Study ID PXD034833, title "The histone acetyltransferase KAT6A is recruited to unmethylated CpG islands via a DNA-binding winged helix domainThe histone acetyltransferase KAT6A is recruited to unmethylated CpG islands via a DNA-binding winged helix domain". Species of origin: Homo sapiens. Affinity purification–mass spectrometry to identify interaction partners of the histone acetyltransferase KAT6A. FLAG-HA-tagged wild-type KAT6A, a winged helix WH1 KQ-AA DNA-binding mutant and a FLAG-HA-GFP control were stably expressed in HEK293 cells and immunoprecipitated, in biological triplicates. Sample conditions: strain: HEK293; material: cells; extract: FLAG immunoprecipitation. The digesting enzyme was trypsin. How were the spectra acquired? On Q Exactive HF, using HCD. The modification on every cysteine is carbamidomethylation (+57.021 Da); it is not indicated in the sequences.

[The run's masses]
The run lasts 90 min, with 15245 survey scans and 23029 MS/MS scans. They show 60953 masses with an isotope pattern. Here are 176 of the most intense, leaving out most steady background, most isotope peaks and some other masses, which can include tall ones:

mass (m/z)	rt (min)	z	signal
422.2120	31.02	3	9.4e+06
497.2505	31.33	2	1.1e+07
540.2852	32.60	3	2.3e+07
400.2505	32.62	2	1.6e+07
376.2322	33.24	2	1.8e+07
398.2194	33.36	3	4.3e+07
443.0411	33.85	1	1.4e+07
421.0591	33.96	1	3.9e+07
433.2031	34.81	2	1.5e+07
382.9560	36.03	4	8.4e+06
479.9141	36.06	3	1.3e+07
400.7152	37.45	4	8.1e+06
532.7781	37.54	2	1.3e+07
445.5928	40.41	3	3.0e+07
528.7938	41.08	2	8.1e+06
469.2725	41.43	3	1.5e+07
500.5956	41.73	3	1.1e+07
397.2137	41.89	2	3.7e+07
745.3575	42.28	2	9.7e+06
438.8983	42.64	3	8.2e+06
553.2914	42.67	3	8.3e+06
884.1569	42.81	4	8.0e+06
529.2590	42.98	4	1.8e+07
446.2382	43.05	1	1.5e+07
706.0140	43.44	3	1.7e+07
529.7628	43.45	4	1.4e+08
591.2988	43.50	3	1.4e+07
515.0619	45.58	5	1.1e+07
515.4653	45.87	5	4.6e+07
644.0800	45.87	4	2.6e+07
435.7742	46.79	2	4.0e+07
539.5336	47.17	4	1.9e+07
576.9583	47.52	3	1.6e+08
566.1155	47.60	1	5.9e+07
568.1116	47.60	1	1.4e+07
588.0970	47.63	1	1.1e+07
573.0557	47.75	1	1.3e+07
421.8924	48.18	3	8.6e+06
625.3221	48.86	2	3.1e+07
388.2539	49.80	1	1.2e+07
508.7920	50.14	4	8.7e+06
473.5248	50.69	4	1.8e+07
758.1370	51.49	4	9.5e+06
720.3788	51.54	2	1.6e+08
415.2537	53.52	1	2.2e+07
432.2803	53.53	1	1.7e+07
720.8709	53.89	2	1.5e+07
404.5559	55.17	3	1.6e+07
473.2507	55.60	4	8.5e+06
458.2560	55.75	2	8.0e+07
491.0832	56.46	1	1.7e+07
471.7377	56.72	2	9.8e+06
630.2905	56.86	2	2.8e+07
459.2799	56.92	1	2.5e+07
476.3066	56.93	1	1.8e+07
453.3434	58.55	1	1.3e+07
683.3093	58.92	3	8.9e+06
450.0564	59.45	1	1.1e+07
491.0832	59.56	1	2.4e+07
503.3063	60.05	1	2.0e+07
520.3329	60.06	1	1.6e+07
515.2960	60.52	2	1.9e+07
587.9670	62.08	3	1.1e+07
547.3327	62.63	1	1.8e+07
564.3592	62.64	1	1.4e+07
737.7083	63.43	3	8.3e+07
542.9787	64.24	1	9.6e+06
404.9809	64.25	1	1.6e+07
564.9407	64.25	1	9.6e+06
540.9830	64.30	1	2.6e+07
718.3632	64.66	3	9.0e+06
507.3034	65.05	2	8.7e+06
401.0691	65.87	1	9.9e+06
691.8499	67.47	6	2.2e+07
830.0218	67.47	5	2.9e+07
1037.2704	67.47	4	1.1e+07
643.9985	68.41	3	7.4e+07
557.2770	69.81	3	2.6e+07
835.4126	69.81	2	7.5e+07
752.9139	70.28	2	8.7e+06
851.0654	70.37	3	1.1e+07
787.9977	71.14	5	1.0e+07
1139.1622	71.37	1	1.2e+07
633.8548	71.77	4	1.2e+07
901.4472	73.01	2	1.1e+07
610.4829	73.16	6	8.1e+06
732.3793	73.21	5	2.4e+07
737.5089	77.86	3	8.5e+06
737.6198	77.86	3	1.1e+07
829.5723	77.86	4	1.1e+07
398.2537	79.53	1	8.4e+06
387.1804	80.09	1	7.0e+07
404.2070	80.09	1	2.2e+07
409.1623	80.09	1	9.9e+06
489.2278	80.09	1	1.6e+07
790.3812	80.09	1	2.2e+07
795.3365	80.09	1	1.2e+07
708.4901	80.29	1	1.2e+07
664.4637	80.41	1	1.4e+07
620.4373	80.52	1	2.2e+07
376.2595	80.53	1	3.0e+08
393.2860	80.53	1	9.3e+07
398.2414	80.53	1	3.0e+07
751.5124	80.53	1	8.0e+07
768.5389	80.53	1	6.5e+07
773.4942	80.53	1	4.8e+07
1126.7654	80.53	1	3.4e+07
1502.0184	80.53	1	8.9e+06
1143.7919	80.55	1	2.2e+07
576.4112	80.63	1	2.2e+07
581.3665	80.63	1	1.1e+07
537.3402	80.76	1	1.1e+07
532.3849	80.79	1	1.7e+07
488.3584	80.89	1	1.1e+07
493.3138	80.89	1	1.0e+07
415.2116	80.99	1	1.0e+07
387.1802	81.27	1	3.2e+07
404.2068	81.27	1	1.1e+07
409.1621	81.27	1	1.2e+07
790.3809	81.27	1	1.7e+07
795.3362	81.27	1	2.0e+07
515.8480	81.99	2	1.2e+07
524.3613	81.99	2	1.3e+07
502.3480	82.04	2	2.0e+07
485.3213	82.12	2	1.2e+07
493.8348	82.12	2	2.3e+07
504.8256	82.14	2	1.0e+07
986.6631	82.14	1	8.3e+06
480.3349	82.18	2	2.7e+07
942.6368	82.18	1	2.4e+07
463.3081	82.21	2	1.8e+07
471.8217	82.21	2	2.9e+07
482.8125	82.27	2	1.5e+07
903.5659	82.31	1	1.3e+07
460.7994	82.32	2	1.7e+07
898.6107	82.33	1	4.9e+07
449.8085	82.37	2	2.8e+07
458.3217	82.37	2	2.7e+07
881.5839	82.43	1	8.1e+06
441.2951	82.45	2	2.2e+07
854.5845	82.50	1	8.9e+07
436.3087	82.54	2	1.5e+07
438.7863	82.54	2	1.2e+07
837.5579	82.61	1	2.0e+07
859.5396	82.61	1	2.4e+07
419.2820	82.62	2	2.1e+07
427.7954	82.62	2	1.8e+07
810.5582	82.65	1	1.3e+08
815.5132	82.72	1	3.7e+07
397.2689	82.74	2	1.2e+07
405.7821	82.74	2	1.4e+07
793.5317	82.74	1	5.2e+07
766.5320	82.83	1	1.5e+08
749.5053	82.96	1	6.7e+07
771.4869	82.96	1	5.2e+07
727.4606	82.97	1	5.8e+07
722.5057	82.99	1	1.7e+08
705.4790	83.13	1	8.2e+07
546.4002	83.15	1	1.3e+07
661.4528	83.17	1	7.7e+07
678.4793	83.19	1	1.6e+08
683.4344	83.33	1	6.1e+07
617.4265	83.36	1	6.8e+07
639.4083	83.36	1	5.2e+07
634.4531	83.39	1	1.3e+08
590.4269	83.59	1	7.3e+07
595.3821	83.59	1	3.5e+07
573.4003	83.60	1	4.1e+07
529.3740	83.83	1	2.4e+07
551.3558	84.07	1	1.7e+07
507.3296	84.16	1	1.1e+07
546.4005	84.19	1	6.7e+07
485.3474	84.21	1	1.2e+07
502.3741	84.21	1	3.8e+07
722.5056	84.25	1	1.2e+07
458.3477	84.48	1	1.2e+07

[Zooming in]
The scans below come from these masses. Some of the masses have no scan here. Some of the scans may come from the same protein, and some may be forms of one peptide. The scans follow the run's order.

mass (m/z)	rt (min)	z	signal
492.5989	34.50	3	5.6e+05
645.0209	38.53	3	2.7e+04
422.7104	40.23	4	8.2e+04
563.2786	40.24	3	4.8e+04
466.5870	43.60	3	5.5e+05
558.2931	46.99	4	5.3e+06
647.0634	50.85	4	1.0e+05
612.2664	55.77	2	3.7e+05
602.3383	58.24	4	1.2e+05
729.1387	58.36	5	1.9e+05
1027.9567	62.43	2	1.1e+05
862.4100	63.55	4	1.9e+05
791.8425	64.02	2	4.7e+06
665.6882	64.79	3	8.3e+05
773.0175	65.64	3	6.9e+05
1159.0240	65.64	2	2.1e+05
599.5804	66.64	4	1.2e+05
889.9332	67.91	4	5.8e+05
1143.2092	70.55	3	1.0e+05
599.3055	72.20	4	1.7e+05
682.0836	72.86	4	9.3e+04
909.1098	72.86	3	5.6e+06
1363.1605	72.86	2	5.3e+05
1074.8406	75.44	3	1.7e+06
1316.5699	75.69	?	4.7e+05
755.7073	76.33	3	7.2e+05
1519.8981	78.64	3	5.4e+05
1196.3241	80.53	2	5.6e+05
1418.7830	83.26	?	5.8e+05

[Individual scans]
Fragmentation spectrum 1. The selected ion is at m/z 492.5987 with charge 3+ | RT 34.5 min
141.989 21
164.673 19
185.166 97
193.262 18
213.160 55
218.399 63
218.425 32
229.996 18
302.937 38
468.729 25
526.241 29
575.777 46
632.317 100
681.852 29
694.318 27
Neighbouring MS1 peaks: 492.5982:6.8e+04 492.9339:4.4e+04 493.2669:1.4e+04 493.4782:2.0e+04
Candidate: IVLVDNKCKCAR
Confidence in the match: secure
Protein: Immunoglobulin J chain (JCHAIN, P01591)
Peak identities:
694.318	y5+
468.729	y7++
526.241	y8++
575.777	y9++
632.317	y10++
681.852	y11++
213.160	b2+
185.166	a2+

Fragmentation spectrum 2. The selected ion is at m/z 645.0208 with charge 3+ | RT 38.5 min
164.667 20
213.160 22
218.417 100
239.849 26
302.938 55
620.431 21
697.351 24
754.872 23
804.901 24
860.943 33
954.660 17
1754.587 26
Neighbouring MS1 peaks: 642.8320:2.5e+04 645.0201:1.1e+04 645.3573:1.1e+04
Against scan 1, the neutral mass is about 457.27 Da heavier. Shared peaks include that scan's b2+. Moved by the same mass, divided by the ion's charge: scan 1's y7++ to 697.351 (y11++ here), y8++ to 754.872 (y12++ here), y10++ to 860.943 (y14++ here).
Candidate: IVLVDNKCKCARITSR
Confidence in the match: uncertain
Protein: Immunoglobulin J chain (JCHAIN, P01591), if the peptide is right
Peak identities:
697.351	y11++
754.872	y12++
860.943	y14++
213.160	b2+

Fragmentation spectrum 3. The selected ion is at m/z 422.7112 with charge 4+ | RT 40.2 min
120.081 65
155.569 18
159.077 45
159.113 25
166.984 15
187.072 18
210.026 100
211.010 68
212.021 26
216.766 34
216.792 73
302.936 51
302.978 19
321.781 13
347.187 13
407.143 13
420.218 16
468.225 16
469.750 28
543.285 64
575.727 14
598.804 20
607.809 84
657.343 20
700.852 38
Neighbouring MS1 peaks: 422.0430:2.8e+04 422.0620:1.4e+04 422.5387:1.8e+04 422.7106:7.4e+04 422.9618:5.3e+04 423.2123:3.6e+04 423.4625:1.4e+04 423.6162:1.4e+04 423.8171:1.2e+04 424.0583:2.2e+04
Candidate: TGESVEFVCKRGYR
Confidence in the match: secure
Protein: Complement factor H (CFH, P08603)
Peak identities:
420.218	y6++
469.750	y7++
543.285	y8++
607.809	y9++
657.343	y10++
700.852	y11++
159.077	b2+
598.804	y9-H2O++
187.072	internal GE
120.081	imm(F)

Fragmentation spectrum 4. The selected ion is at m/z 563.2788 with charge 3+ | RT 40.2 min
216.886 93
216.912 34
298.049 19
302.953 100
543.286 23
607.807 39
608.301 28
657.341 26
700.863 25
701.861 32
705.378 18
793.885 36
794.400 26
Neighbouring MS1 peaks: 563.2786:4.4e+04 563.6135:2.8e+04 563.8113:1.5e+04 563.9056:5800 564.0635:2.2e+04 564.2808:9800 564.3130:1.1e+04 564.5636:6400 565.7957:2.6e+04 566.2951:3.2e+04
Same neutral mass as scan 3, at another charge and at about the same time. Recurring here: scan 3's y8++, y9++, y10++ and y11++.
Candidate: TGESVEFVCKRGYR
Confidence in the match: probable
Protein: Complement factor H (CFH, P08603)
Peak identities:
543.286	y8++
607.807	y9++
657.341	y10++
700.863	y11++
793.885	y13++

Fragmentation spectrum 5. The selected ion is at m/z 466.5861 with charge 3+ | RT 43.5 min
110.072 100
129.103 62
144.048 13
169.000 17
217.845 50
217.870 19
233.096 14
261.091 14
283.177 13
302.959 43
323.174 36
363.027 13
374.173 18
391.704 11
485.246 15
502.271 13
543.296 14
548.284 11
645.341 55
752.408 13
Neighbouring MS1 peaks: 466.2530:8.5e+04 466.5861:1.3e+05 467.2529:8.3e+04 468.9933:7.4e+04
Candidate: KMEILHPGKCLA isolated at M+1
Confidence in the match: probable
Protein: Complement component C6 (C6, P13671)
Peak identities:
548.284	y5+
645.341	y6+
323.174	y6++
391.704	y7++
502.271	b4+
752.408	b6+
485.246	b4-NH3+
233.096	internal ME-CO
261.091	internal ME
283.177	internal PGK
374.173	internal MEI
110.072	imm(H)

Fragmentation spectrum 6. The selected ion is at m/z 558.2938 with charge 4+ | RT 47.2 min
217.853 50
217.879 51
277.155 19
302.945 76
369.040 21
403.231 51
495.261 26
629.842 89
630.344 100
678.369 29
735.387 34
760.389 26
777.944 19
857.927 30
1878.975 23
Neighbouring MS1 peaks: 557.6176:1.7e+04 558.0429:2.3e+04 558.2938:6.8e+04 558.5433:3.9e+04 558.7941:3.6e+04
Candidate: ITSRIIRSSEDPNEDIVER isolated at M+1
Confidence in the match: uncertain
Protein: Immunoglobulin J chain (JCHAIN, P01591), if the peptide is right
Peak identities:
403.231	y3+
760.389	y6+
629.842	b11++
678.369	b12++
735.387	b13++
630.344	b11++ isotope

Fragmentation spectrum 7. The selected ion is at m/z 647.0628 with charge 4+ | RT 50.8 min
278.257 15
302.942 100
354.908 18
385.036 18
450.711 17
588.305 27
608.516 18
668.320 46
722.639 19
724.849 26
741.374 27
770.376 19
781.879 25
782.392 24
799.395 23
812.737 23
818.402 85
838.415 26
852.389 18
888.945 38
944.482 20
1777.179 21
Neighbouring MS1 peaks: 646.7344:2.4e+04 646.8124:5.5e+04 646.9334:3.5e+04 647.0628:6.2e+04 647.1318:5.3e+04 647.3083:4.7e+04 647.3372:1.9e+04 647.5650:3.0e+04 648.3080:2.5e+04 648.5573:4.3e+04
Candidate: MGSSTSEKTLNICEVGTIRCANR isolated at M+1
Confidence in the match: probable
Protein: Complement component C6 (C6, P13671)
Peak identities:
588.305	y10++
668.320	y11++
724.849	y12++
781.879	y13++
838.415	y14++
888.945	y15++
741.374	y19+++
770.376	y20+++
799.395	y21+++
818.402	y22+++
944.482	y16-NH3++

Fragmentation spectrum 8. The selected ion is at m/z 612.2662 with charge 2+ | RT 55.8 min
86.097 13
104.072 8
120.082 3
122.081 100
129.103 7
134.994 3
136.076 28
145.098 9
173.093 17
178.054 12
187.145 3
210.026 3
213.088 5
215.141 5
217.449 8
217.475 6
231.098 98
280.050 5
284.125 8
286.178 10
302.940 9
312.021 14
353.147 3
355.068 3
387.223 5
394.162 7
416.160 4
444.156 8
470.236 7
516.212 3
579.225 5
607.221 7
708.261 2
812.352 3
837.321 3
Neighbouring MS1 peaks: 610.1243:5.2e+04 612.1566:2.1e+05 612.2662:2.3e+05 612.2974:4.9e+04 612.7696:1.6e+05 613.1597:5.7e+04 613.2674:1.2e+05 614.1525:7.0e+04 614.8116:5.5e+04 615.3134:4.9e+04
Candidate: TALTPDACYPD
Confidence in the match: secure
Protein: Immunoglobulin J chain (JCHAIN, P01591)
Peak identities:
231.098	y2+
394.162	y3+
837.321	y7+
173.093	b2+
286.178	b3+
387.223	b4+
213.088	y2-H2O+
607.221	y5-H2O+
812.352	b8-H2O+
145.098	a2+
187.145	internal LT-CO
215.141	internal LT
284.125	internal PDA
444.156	internal PDAC
86.097	imm(L/I)
136.076	imm(Y)

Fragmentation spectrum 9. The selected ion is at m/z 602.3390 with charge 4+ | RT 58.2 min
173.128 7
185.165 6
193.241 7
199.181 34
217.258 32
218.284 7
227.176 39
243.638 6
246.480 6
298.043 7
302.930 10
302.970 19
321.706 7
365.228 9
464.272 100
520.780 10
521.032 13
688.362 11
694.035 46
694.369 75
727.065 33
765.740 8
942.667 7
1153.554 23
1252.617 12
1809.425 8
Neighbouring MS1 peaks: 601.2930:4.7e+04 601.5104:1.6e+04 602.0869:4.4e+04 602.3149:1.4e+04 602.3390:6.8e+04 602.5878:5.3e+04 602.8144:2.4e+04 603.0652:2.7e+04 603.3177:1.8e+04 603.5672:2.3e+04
Candidate: IIVPLNNRENISDPTSPLRTR isolated at M+1
Confidence in the match: probable
Protein: Immunoglobulin J chain (JCHAIN, P01591)
Peak identities:
321.706	y5++
464.272	y8++
694.035	y18+++
520.780	y18++++
727.065	y19+++
227.176	b2+
199.181	a2+
521.032	y18++++ isotope
694.369	y18+++ isotope

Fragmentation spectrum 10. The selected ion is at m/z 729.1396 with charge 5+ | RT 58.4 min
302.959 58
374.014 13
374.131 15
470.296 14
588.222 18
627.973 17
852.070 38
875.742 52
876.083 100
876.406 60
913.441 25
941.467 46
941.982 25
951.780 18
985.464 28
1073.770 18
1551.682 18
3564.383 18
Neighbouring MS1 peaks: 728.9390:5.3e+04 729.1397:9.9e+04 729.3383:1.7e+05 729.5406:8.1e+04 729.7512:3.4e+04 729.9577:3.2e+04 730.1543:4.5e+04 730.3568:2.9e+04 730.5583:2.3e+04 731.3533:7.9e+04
Candidate: unknown

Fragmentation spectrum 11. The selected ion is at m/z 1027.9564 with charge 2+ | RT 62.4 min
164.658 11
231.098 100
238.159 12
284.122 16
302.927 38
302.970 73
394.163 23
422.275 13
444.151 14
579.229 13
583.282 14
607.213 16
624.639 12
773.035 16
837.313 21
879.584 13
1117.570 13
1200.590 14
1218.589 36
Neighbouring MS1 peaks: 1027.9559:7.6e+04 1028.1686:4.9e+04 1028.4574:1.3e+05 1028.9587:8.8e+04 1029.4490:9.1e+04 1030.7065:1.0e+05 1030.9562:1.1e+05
Relative to scan 8, this peptide measures about 831.38 Da heavier. The peaks in common include that scan's y2+, y3+ and y7+. Moved by the same mass: scan 8's b3+ to 1117.570 (b11+ here), b4+ to 1218.589 (b12+ here).
Candidate: GGETKMVETALTPDACYPD
Confidence in the match: uncertain
Protein: Immunoglobulin J chain (JCHAIN, P01591), if the peptide is right
Peak identities:
231.098	y2+
394.163	y3+
837.313	y7+
1117.570	b11+
1218.589	b12+
607.213	y5-H2O+
1200.590	b12-H2O+

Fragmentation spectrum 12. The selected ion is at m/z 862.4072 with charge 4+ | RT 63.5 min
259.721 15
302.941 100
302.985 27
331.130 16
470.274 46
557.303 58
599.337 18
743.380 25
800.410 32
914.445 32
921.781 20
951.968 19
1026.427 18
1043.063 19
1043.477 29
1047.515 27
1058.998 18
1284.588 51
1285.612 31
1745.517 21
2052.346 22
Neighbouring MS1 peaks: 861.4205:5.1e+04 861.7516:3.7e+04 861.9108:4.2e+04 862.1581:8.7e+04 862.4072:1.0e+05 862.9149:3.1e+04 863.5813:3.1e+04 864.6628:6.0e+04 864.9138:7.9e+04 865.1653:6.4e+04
Candidate: SIDVACHPGYALPKAQTTVTCMENGWSPTPR isolated at M+2
Confidence in the match: outside chance
Alternative assignments: SIDVACHPGYALPKAQ(deam)TTVTCMENGWSPTPR isolated at M+1 - outside chance
The extra dalton could be deamidation or an isotope peak.
Protein: Complement factor H (CFH, P08603), if the peptide is right
Peak identities for the leading candidate:
470.274	y4+
557.303	y5+
743.380	y6+
800.410	y7+
914.445	y8+
1043.477	y9+
1284.588	b12+
1047.515	b20-NH3++

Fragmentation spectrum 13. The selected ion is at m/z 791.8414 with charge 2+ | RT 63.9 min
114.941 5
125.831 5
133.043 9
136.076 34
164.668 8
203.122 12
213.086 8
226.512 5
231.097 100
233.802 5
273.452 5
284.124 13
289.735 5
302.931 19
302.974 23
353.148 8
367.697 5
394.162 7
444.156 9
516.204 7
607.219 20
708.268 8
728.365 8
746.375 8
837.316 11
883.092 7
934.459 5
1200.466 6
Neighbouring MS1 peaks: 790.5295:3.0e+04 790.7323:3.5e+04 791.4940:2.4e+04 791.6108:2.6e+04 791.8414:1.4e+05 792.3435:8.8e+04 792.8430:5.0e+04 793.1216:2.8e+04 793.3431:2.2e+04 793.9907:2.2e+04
Relative to scan 8, this peptide measures about 359.15 Da heavier. Recurring here: that scan's y2+, y3+ and y7+. Shifted by that mass: that scan's b4+ to 746.375 (b7+ here).
Candidate: MVETALTPDACYPD
Confidence in the match: uncertain
Protein: Immunoglobulin J chain (JCHAIN, P01591), if the peptide is right
Peak identities:
231.097	y2+
394.162	y3+
837.316	y7+
746.375	b7+
213.086	y2-H2O+
607.219	y5-H2O+
728.365	b7-H2O+
203.122	a2+
284.124	internal PDA
444.156	internal PDAC
133.043	imm(C(cam))
136.076	imm(Y)

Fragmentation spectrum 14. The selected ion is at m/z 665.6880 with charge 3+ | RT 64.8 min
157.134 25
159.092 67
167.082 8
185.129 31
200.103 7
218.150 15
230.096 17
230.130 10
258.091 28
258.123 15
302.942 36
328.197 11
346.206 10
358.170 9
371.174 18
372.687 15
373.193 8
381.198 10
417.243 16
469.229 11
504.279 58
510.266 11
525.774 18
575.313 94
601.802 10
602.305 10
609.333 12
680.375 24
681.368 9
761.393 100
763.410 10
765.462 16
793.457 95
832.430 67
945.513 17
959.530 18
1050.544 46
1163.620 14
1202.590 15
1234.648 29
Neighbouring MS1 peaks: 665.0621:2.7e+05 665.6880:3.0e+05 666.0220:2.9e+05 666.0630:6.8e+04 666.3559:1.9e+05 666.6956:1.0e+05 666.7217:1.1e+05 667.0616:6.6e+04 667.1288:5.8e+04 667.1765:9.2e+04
Candidate: LAVTTHGLPCLAWASAQAK
Confidence in the match: secure
Protein: Prothrombin (F2, P00734)
Peak identities:
218.150	y2+
346.206	y3+
417.243	y4+
504.279	y5+
575.313	y6+
761.393	y7+
381.198	y7++
832.430	y8+
945.513	y9+
1202.590	y11+
601.802	y11++
185.129	b2+
680.375	b7+
793.457	b8+
1050.544	b10+
525.774	b10++
1163.620	b11+
1234.648	b12+
328.197	y3-H2O+
372.687	y7-NH3++
157.134	a2+
765.462	a8+
200.103	internal AQ
230.096	internal PC-CO
230.130	internal AW-CO
258.091	internal PC
258.123	internal AW
358.170	internal ASAQ
371.174	internal LPC
159.092	imm(W)
602.305	y11++ isotope

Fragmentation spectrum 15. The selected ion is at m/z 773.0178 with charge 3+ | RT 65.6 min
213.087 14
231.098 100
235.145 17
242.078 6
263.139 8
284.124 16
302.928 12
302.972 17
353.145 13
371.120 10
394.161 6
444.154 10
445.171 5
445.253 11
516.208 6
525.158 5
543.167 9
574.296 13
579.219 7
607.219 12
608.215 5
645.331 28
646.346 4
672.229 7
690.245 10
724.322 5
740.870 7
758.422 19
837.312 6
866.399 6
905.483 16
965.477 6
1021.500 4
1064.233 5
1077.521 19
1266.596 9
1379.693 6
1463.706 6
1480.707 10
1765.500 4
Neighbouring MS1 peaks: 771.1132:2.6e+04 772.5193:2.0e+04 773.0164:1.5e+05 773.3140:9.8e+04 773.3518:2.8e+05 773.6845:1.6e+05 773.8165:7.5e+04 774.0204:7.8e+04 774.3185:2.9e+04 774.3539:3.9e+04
Relative to scan 8, this peptide measures about 1093.51 Da heavier. Shared peaks include scan 8's y2+, y3+ and y7+. Shifted by that mass: that scan's b2+ to 1266.596 (b12+ here), b3+ to 1379.693 (b13+ here).
Candidate: VYGGETKMVETALTPDACYPD
Confidence in the match: probable
Protein: Immunoglobulin J chain (JCHAIN, P01591)
Peak identities:
231.098	y2+
394.161	y3+
837.312	y7+
263.139	b2+
866.399	b8+
965.477	b9+
1266.596	b12+
1379.693	b13+
740.870	b14++
213.087	y2-H2O+
607.219	y5-H2O+
1463.706	b14-NH3+
235.145	a2+
284.124	internal PDA
444.154	internal PDAC

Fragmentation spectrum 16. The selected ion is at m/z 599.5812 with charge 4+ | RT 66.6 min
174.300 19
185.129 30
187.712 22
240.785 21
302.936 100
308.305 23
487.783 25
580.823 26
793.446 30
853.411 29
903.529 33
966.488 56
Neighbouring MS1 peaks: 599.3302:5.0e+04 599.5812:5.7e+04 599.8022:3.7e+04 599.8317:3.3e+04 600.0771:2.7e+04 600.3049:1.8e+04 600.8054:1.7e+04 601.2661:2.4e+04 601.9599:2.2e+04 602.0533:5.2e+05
Candidate: LAVTTHGLPCLAWASAQAKALSK isolated at M+1
Confidence in the match: uncertain
Protein: Prothrombin (F2, P00734), if the peptide is right
Peak identities:
903.529	y9+
487.783	y10++
580.823	y11++
185.129	b2+
793.446	b8+

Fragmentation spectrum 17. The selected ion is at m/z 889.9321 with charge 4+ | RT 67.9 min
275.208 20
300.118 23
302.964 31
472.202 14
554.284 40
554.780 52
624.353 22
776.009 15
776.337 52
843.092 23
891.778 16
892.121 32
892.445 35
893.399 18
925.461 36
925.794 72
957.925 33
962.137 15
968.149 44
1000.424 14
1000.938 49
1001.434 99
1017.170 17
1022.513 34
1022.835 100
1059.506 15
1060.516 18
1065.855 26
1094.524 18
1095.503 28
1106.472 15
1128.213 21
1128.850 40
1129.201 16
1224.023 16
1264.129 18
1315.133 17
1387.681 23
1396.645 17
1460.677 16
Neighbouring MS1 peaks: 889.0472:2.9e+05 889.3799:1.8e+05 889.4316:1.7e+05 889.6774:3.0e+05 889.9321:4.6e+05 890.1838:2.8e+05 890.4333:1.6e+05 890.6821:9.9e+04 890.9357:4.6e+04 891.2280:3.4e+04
Candidate: TATSEYQTFFNPRTFGSGEADCGLRPLFEKK isolated at M+2
Confidence in the match: probable
Protein: Prothrombin (F2, P00734)
Peak identities:
275.208	y2+
624.353	y10++
891.778	y23+++
1387.681	y24++
925.461	y24+++
968.149	y25+++
1022.513	y26+++
1094.524	y28+++
1128.213	y29+++
472.202	b5-H2O+
925.794	y24+++ isotope

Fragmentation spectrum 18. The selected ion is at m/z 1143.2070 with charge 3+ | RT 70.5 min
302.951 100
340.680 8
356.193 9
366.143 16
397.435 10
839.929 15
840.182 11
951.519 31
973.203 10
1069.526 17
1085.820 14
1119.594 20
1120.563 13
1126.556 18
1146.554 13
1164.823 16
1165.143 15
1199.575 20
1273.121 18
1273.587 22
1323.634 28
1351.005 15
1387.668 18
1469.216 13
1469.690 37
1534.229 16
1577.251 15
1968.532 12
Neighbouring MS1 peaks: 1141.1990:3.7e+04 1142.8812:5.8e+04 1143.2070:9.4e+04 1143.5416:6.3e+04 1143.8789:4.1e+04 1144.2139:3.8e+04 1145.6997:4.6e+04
Candidate: TATSEYQTFFNPRTFGSGEADCGLRPLFEK isolated at M+1
Confidence in the match: uncertain
Protein: Prothrombin (F2, P00734), if the peptide is right
Peak identities:
1119.594	y9+
1199.575	y21++
1273.121	y22++
1323.634	y23++
1387.668	y24++
1469.216	y25++
1577.251	y27++

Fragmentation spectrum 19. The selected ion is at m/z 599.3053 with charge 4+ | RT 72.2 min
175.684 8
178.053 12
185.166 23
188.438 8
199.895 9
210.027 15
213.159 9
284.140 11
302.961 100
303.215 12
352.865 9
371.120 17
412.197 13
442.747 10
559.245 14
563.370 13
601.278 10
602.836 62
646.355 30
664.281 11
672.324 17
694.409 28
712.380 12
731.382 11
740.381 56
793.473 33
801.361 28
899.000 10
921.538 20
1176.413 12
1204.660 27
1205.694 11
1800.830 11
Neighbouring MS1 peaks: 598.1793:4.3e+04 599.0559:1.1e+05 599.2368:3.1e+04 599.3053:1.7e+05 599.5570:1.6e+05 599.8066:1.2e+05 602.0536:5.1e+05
Candidate: IVEGSDAEIGMSPWQVMLFRK isolated at M+1
Confidence in the match: secure
Protein: Prothrombin (F2, P00734)
Peak identities:
303.215	y2+
563.370	y4+
694.409	y5+
793.473	y6+
921.538	y7+
1204.660	y9+
602.836	y9++
646.355	y10++
740.381	y12++
213.159	b2+
601.278	b6+
672.324	b7+
801.361	b8+
731.382	y12-H2O++
185.166	a2+
284.140	internal PW
412.197	internal PWQ

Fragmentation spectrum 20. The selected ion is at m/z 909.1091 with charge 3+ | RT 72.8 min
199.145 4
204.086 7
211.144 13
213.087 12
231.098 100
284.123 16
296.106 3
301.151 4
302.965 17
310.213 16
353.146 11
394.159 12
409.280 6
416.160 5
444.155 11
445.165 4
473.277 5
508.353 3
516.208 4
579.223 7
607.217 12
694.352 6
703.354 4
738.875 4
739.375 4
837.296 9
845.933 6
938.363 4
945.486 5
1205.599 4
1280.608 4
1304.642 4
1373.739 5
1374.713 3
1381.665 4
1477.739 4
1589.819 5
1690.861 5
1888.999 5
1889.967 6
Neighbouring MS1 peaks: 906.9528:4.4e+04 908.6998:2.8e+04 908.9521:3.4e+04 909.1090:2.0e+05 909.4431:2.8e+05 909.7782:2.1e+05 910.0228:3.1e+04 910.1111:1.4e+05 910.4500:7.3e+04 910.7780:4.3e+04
Relative to scan 15, this peptide measures about 408.27 Da heavier. Recurring here: that scan's y2+, y3+ and y7+. Moved by the same mass: scan 15's b9+ to 1373.739 (b13+ here).
Candidate: VVPLVYGGETKMVETALTPDACYPD
Confidence in the match: probable
Protein: Immunoglobulin J chain (JCHAIN, P01591)
Peak identities:
231.098	y2+
394.159	y3+
837.296	y7+
938.363	y8+
199.145	b2+
409.280	b4+
508.353	b5+
1373.739	b13+
1888.999	b18+
213.087	y2-H2O+
607.217	y5-H2O+
1304.642	y24-H2O++
211.144	internal PL
284.123	internal PDA
310.213	internal VPL
444.155	internal PDAC
473.277	internal PLVY

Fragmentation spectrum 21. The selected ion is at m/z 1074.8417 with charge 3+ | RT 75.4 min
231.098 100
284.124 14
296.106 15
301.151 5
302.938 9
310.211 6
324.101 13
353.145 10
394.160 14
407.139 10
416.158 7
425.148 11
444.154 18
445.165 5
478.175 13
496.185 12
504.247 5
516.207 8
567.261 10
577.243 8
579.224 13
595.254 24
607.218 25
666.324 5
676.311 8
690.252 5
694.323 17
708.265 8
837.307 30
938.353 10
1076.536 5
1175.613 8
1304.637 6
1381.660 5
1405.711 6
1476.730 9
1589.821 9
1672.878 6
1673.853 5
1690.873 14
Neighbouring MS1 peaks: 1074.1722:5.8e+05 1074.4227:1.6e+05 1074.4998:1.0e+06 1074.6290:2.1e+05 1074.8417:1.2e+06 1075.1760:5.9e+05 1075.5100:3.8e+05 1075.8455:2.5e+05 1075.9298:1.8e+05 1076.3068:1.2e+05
Candidate: CYTAVVPLVYGGETKMVETALTPDACYPD isolated at M+2
Confidence in the match: probable
Protein: Immunoglobulin J chain (JCHAIN, P01591)
Peak identities:
231.098	y2+
394.160	y3+
837.307	y7+
938.353	y8+
324.101	b2+
425.148	b3+
496.185	b4+
595.254	b5+
694.323	b6+
607.218	y5-H2O+
407.139	b3-H2O+
478.175	b4-H2O+
577.243	b5-H2O+
676.311	b6-H2O+
296.106	a2+
567.261	a5+
666.324	a6+
284.124	internal PDA
310.211	internal VPL
444.154	internal PDAC

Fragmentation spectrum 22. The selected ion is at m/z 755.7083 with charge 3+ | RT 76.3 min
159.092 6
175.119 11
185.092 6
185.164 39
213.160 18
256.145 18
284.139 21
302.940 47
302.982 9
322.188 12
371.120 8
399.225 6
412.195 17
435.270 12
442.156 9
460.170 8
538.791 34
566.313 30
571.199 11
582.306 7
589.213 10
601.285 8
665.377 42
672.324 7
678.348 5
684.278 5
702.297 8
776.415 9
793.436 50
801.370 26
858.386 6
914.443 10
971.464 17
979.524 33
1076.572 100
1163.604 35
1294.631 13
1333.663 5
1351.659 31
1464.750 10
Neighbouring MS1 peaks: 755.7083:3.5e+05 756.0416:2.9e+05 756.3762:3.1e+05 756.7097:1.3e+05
Candidate: IVEGSDAEIGMSPWQVMLFR
Confidence in the match: secure
Protein: Prothrombin (F2, P00734)
Peak identities:
175.119	y1+
322.188	y2+
435.270	y3+
566.313	y4+
665.377	y5+
793.436	y6+
979.524	y7+
1076.572	y8+
538.791	y8++
1163.604	y9+
582.306	y9++
1294.631	y10+
1351.659	y11+
1464.750	y12+
213.160	b2+
399.225	b4+
601.285	b6+
672.324	b7+
801.370	b8+
914.443	b9+
971.464	b10+
776.415	y6-NH3+
1333.663	y11-H2O+
185.164	a2+
185.092	internal SP
256.145	internal PW-CO
284.139	internal PW
412.195	internal PWQ
159.092	imm(W)

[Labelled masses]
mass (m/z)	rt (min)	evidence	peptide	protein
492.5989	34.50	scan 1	IVLVDNKCKCAR	JCHAIN
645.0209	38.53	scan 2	IVLVDNKCKCARITSR (uncertain)	JCHAIN, if the peptide is right
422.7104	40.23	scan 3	TGESVEFVCKRGYR	CFH
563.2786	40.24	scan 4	TGESVEFVCKRGYR	CFH
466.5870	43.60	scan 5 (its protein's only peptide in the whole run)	KMEILHPGKCLA isolated at M+1	C6 (rests on one peptide)
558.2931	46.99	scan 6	ITSRIIRSSEDPNEDIVER isolated at M+1 (uncertain)	JCHAIN, if the peptide is right
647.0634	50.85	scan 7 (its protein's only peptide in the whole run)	MGSSTSEKTLNICEVGTIRCANR isolated at M+1	C6 (rests on one peptide)
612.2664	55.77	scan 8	TALTPDACYPD	JCHAIN
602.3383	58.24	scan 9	IIVPLNNRENISDPTSPLRTR isolated at M+1	JCHAIN
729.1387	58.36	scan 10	unassigned	-
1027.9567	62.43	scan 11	GGETKMVETALTPDACYPD (uncertain)	JCHAIN, if the peptide is right
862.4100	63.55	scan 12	SIDVACHPGYALPKAQTTVTCMENGWSPTPR isolated at M+2 (only a guess)	CFH, if the peptide is right
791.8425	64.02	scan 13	MVETALTPDACYPD (uncertain)	JCHAIN, if the peptide is right
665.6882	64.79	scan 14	LAVTTHGLPCLAWASAQAK	F2
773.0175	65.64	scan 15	VYGGETKMVETALTPDACYPD	JCHAIN
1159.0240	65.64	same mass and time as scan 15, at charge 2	VYGGETKMVETALTPDACYPD	JCHAIN
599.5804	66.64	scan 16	LAVTTHGLPCLAWASAQAKALSK isolated at M+1 (uncertain)	F2, if the peptide is right
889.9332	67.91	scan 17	TATSEYQTFFNPRTFGSGEADCGLRPLFEKK isolated at M+2	F2
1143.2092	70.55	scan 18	TATSEYQTFFNPRTFGSGEADCGLRPLFEK isolated at M+1 (uncertain)	F2, if the peptide is right
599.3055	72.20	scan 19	IVEGSDAEIGMSPWQVMLFRK isolated at M+1	F2
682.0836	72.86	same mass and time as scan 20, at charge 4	VVPLVYGGETKMVETALTPDACYPD	JCHAIN
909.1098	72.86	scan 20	VVPLVYGGETKMVETALTPDACYPD	JCHAIN
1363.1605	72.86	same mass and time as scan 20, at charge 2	VVPLVYGGETKMVETALTPDACYPD	JCHAIN
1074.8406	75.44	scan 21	CYTAVVPLVYGGETKMVETALTPDACYPD isolated at M+2	JCHAIN
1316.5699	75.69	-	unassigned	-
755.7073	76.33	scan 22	IVEGSDAEIGMSPWQVMLFR	F2
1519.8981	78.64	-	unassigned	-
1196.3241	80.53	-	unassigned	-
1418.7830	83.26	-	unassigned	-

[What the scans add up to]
- Scans 1, 8, 9, 15, 20 and 21: 6 peptides of Immunoglobulin J chain (JCHAIN, P01591). These scans cover residues 28-39, 62-82 and 131-159 of its 159 residues. Scans 2, 6, 11 and 13 may belong here too.
- Scans 5 and 7: 2 peptides of Complement component C6 (C6, P13671). These scans cover residues 900-934 of its 934 residues.
- Scans 14, 17, 19 and 22: 4 peptides of Prothrombin (F2, P00734). These scans cover residues 225-243, 315-345 and 364-384 of its 622 residues. Scans 16 and 18 may belong here too.